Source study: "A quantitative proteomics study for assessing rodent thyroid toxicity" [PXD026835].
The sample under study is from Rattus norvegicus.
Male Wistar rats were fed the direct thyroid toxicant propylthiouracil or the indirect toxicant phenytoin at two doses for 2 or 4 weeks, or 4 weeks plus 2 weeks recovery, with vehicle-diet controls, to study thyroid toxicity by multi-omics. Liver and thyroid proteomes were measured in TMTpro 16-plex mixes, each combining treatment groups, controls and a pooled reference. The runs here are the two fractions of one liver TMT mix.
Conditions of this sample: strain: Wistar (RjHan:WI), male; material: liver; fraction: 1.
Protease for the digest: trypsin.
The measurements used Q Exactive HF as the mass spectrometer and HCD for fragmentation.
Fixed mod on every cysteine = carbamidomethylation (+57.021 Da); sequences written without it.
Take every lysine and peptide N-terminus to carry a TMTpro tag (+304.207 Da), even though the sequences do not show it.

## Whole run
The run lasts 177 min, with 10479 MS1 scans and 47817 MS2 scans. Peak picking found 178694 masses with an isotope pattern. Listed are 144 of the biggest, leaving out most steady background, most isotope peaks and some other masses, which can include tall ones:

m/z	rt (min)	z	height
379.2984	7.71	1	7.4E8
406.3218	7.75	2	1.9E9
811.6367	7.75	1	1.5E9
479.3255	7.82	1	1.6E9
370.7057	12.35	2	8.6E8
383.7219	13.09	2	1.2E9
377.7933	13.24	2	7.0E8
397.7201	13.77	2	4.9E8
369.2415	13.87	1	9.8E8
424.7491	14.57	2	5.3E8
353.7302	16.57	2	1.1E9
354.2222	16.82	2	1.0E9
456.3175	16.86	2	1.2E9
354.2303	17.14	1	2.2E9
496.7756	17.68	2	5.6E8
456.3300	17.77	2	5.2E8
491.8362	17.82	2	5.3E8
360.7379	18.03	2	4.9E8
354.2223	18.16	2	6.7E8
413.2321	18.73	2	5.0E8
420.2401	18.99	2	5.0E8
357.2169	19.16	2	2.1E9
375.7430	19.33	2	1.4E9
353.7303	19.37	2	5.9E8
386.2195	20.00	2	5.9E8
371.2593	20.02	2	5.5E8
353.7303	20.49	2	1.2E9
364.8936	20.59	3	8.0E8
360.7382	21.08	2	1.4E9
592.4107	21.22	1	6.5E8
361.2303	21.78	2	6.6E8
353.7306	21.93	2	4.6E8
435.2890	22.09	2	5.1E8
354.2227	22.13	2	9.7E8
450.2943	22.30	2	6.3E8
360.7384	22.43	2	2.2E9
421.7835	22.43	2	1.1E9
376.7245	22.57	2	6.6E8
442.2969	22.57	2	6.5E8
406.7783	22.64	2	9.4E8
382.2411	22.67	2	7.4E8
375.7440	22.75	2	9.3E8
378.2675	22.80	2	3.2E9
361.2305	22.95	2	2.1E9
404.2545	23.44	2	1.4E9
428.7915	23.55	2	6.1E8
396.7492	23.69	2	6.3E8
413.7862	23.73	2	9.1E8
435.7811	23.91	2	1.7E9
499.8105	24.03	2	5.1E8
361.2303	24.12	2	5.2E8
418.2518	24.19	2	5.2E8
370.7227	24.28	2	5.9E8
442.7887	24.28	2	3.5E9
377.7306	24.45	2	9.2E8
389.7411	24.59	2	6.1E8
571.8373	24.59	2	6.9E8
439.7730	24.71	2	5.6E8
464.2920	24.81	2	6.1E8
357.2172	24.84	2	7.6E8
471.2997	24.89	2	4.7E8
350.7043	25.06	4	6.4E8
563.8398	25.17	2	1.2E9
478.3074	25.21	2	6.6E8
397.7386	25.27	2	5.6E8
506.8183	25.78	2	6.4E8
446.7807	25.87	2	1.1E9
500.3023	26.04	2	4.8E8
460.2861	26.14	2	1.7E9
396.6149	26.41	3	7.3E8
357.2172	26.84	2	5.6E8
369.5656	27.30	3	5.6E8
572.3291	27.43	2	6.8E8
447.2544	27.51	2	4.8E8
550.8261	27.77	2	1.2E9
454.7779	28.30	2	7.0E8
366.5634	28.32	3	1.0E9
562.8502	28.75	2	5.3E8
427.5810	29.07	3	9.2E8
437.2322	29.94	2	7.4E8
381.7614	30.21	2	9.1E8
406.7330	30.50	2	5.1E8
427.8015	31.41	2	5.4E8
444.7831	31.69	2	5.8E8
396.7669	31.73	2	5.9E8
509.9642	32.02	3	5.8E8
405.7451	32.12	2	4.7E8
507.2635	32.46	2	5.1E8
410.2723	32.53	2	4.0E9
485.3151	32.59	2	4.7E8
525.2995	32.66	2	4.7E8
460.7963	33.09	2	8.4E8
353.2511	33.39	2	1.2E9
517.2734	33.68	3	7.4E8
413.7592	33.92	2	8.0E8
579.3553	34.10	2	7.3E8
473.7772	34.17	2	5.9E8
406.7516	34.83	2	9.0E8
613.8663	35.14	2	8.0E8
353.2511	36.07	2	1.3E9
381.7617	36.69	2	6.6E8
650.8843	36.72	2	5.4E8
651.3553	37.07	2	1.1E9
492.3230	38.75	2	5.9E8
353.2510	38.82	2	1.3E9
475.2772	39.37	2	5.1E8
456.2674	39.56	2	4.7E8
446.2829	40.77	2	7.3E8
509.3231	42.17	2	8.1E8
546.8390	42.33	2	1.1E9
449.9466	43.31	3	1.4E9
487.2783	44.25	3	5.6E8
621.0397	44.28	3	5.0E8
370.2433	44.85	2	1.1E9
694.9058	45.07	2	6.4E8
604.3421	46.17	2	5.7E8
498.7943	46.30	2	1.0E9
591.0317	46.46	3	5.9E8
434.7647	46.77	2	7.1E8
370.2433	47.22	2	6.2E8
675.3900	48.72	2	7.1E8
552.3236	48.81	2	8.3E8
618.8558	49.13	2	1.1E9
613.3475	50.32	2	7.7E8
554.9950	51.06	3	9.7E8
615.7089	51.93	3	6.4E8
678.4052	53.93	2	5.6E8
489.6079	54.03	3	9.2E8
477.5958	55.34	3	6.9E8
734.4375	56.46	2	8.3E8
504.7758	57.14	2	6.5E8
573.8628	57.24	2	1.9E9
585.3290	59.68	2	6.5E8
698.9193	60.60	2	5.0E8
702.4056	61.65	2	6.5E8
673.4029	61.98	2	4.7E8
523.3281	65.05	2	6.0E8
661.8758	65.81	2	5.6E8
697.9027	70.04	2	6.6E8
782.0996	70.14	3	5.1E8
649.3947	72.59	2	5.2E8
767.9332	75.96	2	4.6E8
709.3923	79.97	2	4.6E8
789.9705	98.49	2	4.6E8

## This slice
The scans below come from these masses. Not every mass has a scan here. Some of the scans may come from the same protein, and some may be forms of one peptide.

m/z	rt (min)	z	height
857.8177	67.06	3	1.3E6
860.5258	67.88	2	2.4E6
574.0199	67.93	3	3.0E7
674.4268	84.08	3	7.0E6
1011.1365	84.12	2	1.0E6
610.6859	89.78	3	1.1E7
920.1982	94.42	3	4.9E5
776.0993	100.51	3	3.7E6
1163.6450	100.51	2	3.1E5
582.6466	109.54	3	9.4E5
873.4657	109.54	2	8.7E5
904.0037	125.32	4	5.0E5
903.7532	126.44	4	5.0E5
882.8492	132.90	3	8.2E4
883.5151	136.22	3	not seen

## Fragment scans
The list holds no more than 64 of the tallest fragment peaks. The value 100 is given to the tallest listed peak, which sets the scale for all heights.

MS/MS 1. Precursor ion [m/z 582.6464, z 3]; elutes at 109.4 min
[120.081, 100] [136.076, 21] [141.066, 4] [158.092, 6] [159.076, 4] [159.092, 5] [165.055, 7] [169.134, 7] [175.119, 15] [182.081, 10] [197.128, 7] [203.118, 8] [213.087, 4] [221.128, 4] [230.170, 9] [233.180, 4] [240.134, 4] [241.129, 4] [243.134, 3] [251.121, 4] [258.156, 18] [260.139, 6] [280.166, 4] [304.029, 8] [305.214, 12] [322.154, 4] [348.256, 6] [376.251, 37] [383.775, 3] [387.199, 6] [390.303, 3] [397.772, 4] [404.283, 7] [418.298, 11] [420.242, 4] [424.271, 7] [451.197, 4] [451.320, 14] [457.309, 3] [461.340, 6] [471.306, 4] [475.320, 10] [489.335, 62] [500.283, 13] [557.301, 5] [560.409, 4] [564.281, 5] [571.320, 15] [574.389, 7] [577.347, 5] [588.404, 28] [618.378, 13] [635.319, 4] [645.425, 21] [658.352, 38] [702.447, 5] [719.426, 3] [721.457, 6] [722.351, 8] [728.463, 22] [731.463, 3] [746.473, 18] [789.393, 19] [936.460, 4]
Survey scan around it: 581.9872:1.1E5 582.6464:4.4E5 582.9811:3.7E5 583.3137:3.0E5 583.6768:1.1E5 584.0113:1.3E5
Top hit: ALVGTFMSALEM(ox)R
Assignment confidence: firm, 99%
From: Triokinase/FMN cyclase (Tkfc, Q4KLZ6)
Peaks accounted for: 175.119 [y1], 322.154 [y2], 451.197 [y3], 564.281 [y4], 635.319 [y5], 722.351 [y6], 376.251 [b1], 489.335 [b2], 588.404 [b3], 645.425 [b4], 746.473 [b5], 158.092 [y1-NH3], 258.156 [y2-CH4SO], 387.199 [y3-CH4SO], 500.283 [y4-CH4SO], 571.320 [y5-CH4SO], 658.352 [y6-CH4SO], 789.393 [y7-CH4SO], 936.460 [y8-CH4SO], 728.463 [b5-H2O], 348.256 [a1], 461.340 [a2], 560.409 [a3], 141.066 [internal GT-H2O], 159.076 [internal GT], 243.134 [internal LE], 120.081 [Imm-F], 305.214 [intact tag]

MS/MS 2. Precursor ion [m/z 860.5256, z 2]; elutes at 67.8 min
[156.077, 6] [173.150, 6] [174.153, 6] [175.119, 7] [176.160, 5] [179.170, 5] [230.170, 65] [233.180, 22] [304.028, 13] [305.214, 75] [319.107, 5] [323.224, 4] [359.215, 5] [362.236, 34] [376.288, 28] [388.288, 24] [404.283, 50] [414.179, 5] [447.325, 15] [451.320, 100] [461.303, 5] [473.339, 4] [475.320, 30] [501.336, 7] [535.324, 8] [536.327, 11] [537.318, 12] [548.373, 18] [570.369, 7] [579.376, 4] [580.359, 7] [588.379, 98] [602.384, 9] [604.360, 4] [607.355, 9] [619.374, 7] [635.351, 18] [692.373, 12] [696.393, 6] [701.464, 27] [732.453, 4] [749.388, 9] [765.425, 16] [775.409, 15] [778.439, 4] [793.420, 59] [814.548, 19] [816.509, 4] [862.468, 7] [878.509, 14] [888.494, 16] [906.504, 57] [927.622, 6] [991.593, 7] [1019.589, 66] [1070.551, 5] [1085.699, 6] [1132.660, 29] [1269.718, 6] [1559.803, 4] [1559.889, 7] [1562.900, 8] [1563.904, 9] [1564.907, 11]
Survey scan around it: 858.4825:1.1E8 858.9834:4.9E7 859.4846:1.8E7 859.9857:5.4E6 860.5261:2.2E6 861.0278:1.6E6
Top hit: GLCGTILIHK
Assignment confidence: firm, 99%
From: Triokinase/FMN cyclase (Tkfc, Q4KLZ6)
Peaks accounted for: 451.320 [y1], 588.379 [y2], 701.464 [y3], 814.548 [y4], 1085.699 [y7], 362.236 [b1], 475.320 [b2], 635.351 [b3], 692.373 [b4], 793.420 [b5], 906.504 [b6], 1019.589 [b7], 570.369 [y2-H2O], 775.409 [b5-H2O], 888.494 [b6-H2O], 447.325 [a2], 607.355 [a3], 765.425 [a5], 878.509 [a6], 991.593 [a7], 319.107 [internal CGT], 305.214 [intact tag]

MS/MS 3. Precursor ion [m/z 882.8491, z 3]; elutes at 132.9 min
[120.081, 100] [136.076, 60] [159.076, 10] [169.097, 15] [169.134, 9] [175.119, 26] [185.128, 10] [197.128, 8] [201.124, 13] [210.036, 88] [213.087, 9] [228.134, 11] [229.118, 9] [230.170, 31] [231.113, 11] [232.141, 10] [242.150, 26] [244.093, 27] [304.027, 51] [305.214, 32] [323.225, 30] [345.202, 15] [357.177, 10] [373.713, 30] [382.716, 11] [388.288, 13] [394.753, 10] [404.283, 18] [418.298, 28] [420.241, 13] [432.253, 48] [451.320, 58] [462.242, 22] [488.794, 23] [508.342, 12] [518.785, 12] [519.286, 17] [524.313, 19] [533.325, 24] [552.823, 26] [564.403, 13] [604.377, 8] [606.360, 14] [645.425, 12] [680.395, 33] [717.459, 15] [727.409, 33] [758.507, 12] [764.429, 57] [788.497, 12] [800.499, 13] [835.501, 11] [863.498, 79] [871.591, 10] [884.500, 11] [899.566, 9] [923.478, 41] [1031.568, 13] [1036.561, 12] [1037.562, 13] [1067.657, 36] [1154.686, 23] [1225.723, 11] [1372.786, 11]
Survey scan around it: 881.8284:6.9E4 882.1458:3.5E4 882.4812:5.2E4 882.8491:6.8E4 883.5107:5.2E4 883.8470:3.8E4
Top hit: GMLTGVIAGAVFASPAVGSILAAIR
Assignment confidence: good, 90%
From: Triokinase/FMN cyclase (Tkfc, Q4KLZ6)
Peaks accounted for: 175.119 [y1], 800.499 [y8], 899.566 [y9], 1067.657 [y11], 1154.686 [y12], 1225.723 [y13], 1372.786 [y14], 606.360 [b3], 764.429 [b5], 863.498 [b6], 835.501 [a6], 228.134 [internal GAV], 242.150 [internal IAG], 120.081 [Imm-F], 305.214 [intact tag]

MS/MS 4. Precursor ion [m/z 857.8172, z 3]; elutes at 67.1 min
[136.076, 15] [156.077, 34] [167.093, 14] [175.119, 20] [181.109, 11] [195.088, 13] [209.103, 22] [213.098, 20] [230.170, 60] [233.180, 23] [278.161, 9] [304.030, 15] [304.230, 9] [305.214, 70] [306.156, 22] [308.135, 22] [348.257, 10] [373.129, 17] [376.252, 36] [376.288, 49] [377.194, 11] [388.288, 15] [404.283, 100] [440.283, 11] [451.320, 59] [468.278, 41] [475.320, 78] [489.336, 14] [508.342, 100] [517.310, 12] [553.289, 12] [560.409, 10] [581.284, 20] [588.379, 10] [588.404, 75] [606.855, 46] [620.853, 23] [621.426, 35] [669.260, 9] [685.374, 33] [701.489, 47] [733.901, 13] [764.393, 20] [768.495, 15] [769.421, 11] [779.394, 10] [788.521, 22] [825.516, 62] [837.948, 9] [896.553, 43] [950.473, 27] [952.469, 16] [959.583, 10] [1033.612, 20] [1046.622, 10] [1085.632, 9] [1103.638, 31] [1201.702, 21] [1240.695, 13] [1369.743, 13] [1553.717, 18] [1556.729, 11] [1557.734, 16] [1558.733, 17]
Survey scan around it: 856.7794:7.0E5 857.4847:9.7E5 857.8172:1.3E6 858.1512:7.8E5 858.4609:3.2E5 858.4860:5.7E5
Top hit: VALLSGGGSGHEPAHAGFIGK at M+1
Assignment confidence: firm, 99%
From: Triokinase/FMN cyclase (Tkfc, Q4KLZ6)
Peaks accounted for: 451.320 [y1], 508.342 [y2], 621.426 [y3], 768.495 [y4], 825.516 [y5], 896.553 [y6], 1033.612 [y7], 517.310 [y7 2+], 1201.702 [y9], 404.283 [b1], 475.320 [b2], 588.404 [b3], 701.489 [b4], 788.521 [b5], 959.583 [b8], 1046.622 [b9], 1103.638 [b10], 1240.695 [b11], 620.853 [b11 2+], 1369.743 [b12], 685.374 [b12 2+], 733.901 [b13 2+], 769.421 [b14 2+], 837.948 [b15 2+], 1085.632 [b10-H2O], 376.288 [a1], 560.409 [a3], 167.093 [internal GH-CO], 181.109 [internal AH-CO], 195.088 [internal GH], 209.103 [internal AH], 306.156 [internal PAH], 377.194 [internal PAHA], 581.284 [internal PAHAGF], 305.214 [intact tag]

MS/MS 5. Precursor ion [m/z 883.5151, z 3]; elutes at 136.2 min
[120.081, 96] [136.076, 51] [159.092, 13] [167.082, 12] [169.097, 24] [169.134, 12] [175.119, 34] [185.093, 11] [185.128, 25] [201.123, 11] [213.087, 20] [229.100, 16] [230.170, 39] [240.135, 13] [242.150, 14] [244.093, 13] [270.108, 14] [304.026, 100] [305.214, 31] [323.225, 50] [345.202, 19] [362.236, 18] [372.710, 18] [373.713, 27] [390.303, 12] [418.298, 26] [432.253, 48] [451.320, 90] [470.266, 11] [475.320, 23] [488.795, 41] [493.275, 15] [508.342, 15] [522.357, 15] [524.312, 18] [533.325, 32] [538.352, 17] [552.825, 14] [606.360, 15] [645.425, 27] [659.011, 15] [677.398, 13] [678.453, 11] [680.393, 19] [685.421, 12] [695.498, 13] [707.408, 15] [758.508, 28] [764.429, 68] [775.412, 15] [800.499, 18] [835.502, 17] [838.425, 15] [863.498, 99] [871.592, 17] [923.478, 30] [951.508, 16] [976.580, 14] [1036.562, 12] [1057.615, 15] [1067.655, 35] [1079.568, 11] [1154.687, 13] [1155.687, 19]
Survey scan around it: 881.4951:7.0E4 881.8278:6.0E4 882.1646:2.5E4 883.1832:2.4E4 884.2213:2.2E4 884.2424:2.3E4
Top hit: GMLTGVIAGAVFASPAVGSILAAIR at M+2
Assignment confidence: good, 90%
From: Triokinase/FMN cyclase (Tkfc, Q4KLZ6)
Peaks accounted for: 175.119 [y1], 800.499 [y8], 1067.655 [y11], 1154.687 [y12], 362.236 [b1], 493.275 [b2], 606.360 [b3], 707.408 [b4], 764.429 [b5], 863.498 [b6], 976.580 [b7], 835.502 [a6], 242.150 [internal IAG], 120.081 [Imm-F], 305.214 [intact tag], 1155.687 [y12 iso1]

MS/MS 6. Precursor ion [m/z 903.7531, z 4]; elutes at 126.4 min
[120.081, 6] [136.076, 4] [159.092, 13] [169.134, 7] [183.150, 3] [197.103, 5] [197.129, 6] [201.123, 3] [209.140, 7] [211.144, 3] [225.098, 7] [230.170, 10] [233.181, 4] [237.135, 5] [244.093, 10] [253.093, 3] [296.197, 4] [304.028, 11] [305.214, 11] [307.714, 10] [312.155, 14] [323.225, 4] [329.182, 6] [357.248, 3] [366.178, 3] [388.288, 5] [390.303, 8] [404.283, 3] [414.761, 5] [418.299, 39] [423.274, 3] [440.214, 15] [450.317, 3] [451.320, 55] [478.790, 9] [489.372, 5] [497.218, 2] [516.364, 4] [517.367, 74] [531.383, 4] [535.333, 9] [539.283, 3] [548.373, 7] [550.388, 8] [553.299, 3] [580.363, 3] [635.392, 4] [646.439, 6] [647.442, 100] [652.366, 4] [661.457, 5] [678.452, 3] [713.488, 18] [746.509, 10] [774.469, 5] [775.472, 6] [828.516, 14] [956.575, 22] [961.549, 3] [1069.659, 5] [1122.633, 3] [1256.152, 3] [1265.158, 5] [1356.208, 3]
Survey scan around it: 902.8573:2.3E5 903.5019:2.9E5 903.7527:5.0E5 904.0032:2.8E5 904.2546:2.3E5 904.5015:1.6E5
Top hit: LVPVDQIVTLMLDHMTDTSNISHVPVK at M+1
Assignment confidence: good, 90%
From: Triokinase/FMN cyclase (Tkfc, Q4KLZ6)
Peaks accounted for: 451.320 [y1], 550.388 [y2], 647.442 [y3], 746.509 [y4], 418.299 [b1], 517.367 [b2], 713.488 [b4], 828.516 [b5], 956.575 [b6], 1069.659 [b7], 1256.152 [b20-NH3 2+], 1356.208 [b22-NH3 2+], 390.303 [a1], 489.372 [a2], 169.134 [internal VP-CO], 197.103 [internal SH-CO], 197.129 [internal VP], 201.123 [internal VT], 209.140 [internal HV-CO], 225.098 [internal SH], 237.135 [internal HV], 244.093 [internal DQ], 253.093 [internal DH], 296.197 [internal VPV], 312.155 [internal PVD], 366.178 [internal LDH], 440.214 [internal PVDQ], 497.218 [internal MLDH], 553.299 [internal PVDQI], 652.366 [internal PVDQIV], 305.214 [intact tag]

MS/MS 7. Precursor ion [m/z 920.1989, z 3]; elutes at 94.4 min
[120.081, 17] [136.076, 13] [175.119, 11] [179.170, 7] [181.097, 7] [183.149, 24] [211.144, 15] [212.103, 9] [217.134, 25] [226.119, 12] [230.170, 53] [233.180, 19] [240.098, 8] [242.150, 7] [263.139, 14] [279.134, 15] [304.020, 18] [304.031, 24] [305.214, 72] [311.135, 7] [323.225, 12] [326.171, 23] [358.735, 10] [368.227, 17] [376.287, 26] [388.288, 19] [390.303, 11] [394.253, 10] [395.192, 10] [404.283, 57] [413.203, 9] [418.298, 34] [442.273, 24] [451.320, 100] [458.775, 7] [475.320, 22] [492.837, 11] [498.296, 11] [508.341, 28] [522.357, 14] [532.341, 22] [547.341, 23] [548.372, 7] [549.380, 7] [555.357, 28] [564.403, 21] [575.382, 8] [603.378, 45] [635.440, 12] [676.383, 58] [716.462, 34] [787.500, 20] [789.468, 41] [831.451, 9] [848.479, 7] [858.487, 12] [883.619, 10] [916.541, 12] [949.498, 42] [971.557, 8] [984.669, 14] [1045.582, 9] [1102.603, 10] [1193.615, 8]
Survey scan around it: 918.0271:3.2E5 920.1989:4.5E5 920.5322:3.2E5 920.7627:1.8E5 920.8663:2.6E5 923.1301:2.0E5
Top hit: VAGALAEEGMGLEEITKK
Assignment confidence: firm, 99%
From: Triokinase/FMN cyclase (Tkfc, Q4KLZ6)
Peaks accounted for: 451.320 [y1], 883.619 [y2], 984.669 [y3], 492.837 [y3 2+], 549.380 [y4 2+], 404.283 [b1], 475.320 [b2], 532.341 [b3], 603.378 [b4], 716.462 [b5], 787.500 [b6], 916.541 [b7], 1045.582 [b8], 1102.603 [b9], 376.287 [a1], 575.382 [a4], 242.150 [internal GAL], 305.214 [intact tag]

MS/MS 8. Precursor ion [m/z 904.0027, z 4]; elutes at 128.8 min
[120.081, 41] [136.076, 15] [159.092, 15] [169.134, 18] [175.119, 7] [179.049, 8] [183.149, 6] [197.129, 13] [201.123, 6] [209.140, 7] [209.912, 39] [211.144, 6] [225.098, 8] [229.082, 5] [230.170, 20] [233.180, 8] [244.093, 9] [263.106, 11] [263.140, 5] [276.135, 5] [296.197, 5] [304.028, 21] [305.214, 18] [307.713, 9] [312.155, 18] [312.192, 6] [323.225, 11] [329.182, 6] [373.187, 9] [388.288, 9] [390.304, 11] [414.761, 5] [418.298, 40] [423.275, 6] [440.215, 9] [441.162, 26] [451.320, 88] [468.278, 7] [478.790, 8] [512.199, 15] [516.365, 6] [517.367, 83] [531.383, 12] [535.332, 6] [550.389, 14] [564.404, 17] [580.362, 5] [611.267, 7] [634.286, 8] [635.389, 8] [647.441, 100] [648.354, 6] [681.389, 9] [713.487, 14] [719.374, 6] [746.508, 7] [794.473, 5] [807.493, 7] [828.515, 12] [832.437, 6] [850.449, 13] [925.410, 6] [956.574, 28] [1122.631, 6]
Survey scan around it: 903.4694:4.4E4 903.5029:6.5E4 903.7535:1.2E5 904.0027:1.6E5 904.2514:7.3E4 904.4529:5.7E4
Top hit: LVPVDQIVTLMLDHMTDTSNISHVPVK at M+2
Assignment confidence: good, 90%
From: Triokinase/FMN cyclase (Tkfc, Q4KLZ6)
Peaks accounted for: 451.320 [y1], 550.389 [y2], 647.441 [y3], 746.508 [y4], 418.298 [b1], 517.367 [b2], 713.487 [b4], 828.515 [b5], 956.574 [b6], 390.304 [a1], 169.134 [internal VP-CO], 197.129 [internal VP], 201.123 [internal VT], 225.098 [internal SH], 244.093 [internal DQ], 296.197 [internal VPV], 312.155 [internal PVD], 440.215 [internal PVDQ], 305.214 [intact tag]

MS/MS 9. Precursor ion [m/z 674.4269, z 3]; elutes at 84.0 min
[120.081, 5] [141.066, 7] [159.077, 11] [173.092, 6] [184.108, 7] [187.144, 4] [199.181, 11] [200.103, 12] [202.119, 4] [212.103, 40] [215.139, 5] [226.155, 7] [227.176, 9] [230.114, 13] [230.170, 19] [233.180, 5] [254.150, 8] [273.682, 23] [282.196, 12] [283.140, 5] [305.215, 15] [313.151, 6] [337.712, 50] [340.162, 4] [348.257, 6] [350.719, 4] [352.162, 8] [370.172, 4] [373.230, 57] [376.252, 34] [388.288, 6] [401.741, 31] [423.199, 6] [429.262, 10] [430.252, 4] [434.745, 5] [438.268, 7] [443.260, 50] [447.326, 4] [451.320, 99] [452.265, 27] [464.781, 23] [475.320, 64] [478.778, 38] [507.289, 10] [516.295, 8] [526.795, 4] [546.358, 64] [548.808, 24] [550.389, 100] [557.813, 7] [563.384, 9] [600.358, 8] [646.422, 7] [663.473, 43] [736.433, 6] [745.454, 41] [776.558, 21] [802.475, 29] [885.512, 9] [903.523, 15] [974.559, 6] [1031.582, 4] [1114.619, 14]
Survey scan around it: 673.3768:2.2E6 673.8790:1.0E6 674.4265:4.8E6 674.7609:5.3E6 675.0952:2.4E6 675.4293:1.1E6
Top hit: AVAQAGTAGTLLIVK
Assignment confidence: firm, 99%
From: Triokinase/FMN cyclase (Tkfc, Q4KLZ6)
Peaks accounted for: 451.320 [y1], 550.389 [y2], 663.473 [y3], 776.558 [y4], 376.252 [b1], 475.320 [b2], 546.358 [b3], 745.454 [b5], 802.475 [b6], 903.523 [b7], 974.559 [b8], 1031.582 [b9], 885.512 [b7-H2O], 1114.619 [b10-H2O], 348.257 [a1], 447.326 [a2], 141.066 [internal GT-H2O], 159.077 [internal GT], 173.092 [internal TA], 187.144 [internal TL-CO], 199.181 [internal LL-CO], 200.103 [internal AQ], 212.103 [internal AGT-H2O], 215.139 [internal TL], 227.176 [internal LL], 230.114 [internal AGT], 305.215 [intact tag]

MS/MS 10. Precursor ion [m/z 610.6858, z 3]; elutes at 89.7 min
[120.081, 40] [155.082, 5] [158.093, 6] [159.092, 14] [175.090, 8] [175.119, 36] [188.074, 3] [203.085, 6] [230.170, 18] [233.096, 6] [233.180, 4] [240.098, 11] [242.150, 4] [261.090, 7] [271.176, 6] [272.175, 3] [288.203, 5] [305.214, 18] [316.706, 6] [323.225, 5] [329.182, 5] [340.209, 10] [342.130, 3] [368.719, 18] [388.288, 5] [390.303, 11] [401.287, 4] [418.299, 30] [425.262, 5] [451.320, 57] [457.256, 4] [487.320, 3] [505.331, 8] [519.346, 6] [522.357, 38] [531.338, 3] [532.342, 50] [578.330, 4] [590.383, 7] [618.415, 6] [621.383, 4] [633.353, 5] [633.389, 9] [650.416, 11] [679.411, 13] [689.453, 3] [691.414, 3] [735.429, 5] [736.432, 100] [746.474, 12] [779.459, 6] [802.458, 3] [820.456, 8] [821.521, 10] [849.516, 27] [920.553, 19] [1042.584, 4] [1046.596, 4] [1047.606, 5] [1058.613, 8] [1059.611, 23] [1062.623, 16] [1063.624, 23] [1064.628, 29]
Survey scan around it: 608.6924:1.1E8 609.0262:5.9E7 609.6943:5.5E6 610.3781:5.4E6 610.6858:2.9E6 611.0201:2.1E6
Top hit: LNFGLAMEQAK
Assignment confidence: firm, 99%
From: Triokinase/FMN cyclase (Tkfc, Q4KLZ6)
Peaks accounted for: 451.320 [y1], 522.357 [y2], 650.416 [y3], 779.459 [y4], 418.299 [b1], 532.342 [b2], 679.411 [b3], 736.432 [b4], 849.516 [b5], 920.553 [b6], 505.331 [y2-NH3], 633.389 [y3-NH3], 390.303 [a1], 821.521 [a5], 175.090 [internal AM-CO], 203.085 [internal AM], 233.096 [internal ME-CO], 242.150 [internal GLA], 261.090 [internal ME], 120.081 [Imm-F], 305.214 [intact tag]

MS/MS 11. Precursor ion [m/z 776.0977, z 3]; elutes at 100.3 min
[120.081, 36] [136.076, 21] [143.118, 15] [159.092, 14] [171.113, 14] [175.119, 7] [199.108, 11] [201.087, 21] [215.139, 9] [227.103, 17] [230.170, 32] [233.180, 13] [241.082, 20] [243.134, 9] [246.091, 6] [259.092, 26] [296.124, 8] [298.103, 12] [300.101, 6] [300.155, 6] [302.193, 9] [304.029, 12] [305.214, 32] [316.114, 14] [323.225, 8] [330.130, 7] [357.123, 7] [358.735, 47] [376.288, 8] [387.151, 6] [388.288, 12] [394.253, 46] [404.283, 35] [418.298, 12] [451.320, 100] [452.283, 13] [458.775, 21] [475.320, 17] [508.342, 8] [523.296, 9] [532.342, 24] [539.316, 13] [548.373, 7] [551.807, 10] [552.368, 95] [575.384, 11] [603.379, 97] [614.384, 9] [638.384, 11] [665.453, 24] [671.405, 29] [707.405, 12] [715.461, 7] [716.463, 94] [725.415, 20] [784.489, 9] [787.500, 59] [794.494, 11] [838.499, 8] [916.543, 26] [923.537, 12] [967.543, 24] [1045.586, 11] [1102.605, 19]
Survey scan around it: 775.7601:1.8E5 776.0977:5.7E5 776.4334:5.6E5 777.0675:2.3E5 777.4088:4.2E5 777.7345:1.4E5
Compared with scan 7, the neutral mass is about 432.30 Da lighter. Shared peaks include scan 7's b3, b4, b5, b6, b7, b8, b9 and y1. Moved by the same mass: scan 7's y3 to 552.368 (y2 here).
Top hit: VAGALAEEGMGLEEITK
Assignment confidence: firm, 99%
From: Triokinase/FMN cyclase (Tkfc, Q4KLZ6)
Peaks accounted for: 451.320 [y1], 552.368 [y2], 665.453 [y3], 794.494 [y4], 923.537 [y5], 404.283 [b1], 475.320 [b2], 532.342 [b3], 603.379 [b4], 716.463 [b5], 787.500 [b6], 916.543 [b7], 1045.586 [b8], 1102.605 [b9], 376.288 [a1], 575.384 [a4], 143.118 [internal GL-CO], 171.113 [internal GL], 201.087 [internal AE], 215.139 [internal IT], 241.082 [internal EE-H2O], 243.134 [internal LE], 246.091 [internal GMG], 259.092 [internal EE], 298.103 [internal EEG-H2O], 300.155 [internal GLE], 316.114 [internal EEG], 330.130 [internal AEE], 387.151 [internal AEEG], 305.214 [intact tag]

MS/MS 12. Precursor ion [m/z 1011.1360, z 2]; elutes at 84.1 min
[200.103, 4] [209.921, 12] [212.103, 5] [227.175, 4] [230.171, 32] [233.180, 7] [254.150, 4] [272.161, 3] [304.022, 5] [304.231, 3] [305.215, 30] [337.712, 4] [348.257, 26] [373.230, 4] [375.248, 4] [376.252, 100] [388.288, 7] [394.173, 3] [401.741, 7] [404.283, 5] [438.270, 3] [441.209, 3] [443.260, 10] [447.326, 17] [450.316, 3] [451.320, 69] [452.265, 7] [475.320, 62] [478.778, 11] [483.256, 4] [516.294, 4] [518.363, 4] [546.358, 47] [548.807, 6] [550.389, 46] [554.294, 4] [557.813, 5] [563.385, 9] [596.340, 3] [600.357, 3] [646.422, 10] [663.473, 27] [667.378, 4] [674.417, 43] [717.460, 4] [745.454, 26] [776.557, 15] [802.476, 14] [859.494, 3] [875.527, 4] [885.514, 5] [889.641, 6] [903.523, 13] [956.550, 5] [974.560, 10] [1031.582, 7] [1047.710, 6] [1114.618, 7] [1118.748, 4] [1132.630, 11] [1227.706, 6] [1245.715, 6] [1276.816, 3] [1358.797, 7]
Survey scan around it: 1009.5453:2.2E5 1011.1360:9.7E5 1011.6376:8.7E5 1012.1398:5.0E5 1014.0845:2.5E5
Same neutral mass as scan 9, in a different charge state and at about the same time. Recurring here: scan 9's b6, b7, b8, b9, y1, y2, y3 and y4.
Top hit: AVAQAGTAGTLLIVK
Assignment confidence: firm, 99%
From: Triokinase/FMN cyclase (Tkfc, Q4KLZ6)
Peaks accounted for: 451.320 [y1], 550.389 [y2], 663.473 [y3], 776.557 [y4], 889.641 [y5], 1047.710 [y7], 1118.748 [y8], 1276.816 [y10], 376.252 [b1], 475.320 [b2], 546.358 [b3], 674.417 [b4], 745.454 [b5], 802.476 [b6], 903.523 [b7], 974.560 [b8], 1031.582 [b9], 1132.630 [b10], 1245.715 [b11], 1358.797 [b12], 885.514 [b7-H2O], 956.550 [b8-H2O], 1114.618 [b10-H2O], 1227.706 [b11-H2O], 348.257 [a1], 447.326 [a2], 518.363 [a3], 646.422 [a4], 717.460 [a5], 875.527 [a7], 200.103 [internal AQ], 227.175 [internal LL], 254.150 [internal GTL-H2O], 272.161 [internal GTL], 305.215 [intact tag]

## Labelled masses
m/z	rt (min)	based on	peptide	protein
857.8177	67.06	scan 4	VALLSGGGSGHEPAHAGFIGK at M+1	Tkfc
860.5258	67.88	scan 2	GLCGTILIHK	Tkfc
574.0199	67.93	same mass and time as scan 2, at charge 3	GLCGTILIHK	Tkfc
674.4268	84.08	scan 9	AVAQAGTAGTLLIVK	Tkfc
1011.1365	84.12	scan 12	AVAQAGTAGTLLIVK	Tkfc
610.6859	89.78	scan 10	LNFGLAMEQAK	Tkfc
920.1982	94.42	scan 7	VAGALAEEGMGLEEITKK	Tkfc
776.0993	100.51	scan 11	VAGALAEEGMGLEEITK	Tkfc
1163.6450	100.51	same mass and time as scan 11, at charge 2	VAGALAEEGMGLEEITK	Tkfc
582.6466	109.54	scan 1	ALVGTFMSALEM(ox)R	Tkfc
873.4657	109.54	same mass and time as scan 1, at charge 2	ALVGTFMSALEM(ox)R	Tkfc
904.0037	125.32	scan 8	LVPVDQIVTLMLDHMTDTSNISHVPVK at M+2	Tkfc
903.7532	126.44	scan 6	LVPVDQIVTLMLDHMTDTSNISHVPVK at M+1	Tkfc
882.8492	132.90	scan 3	GMLTGVIAGAVFASPAVGSILAAIR	Tkfc
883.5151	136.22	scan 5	GMLTGVIAGAVFASPAVGSILAAIR at M+2	Tkfc

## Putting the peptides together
- Scans 1, 2, 3, 4, 5, 6, 7, 8, 9, 10, 11 and 12: 9 peptides of Triokinase/FMN cyclase (Tkfc, Q4KLZ6). These scans cover residues 49-109, 116-126, 153-180, 231-257 and 298-310 of its 578 residues.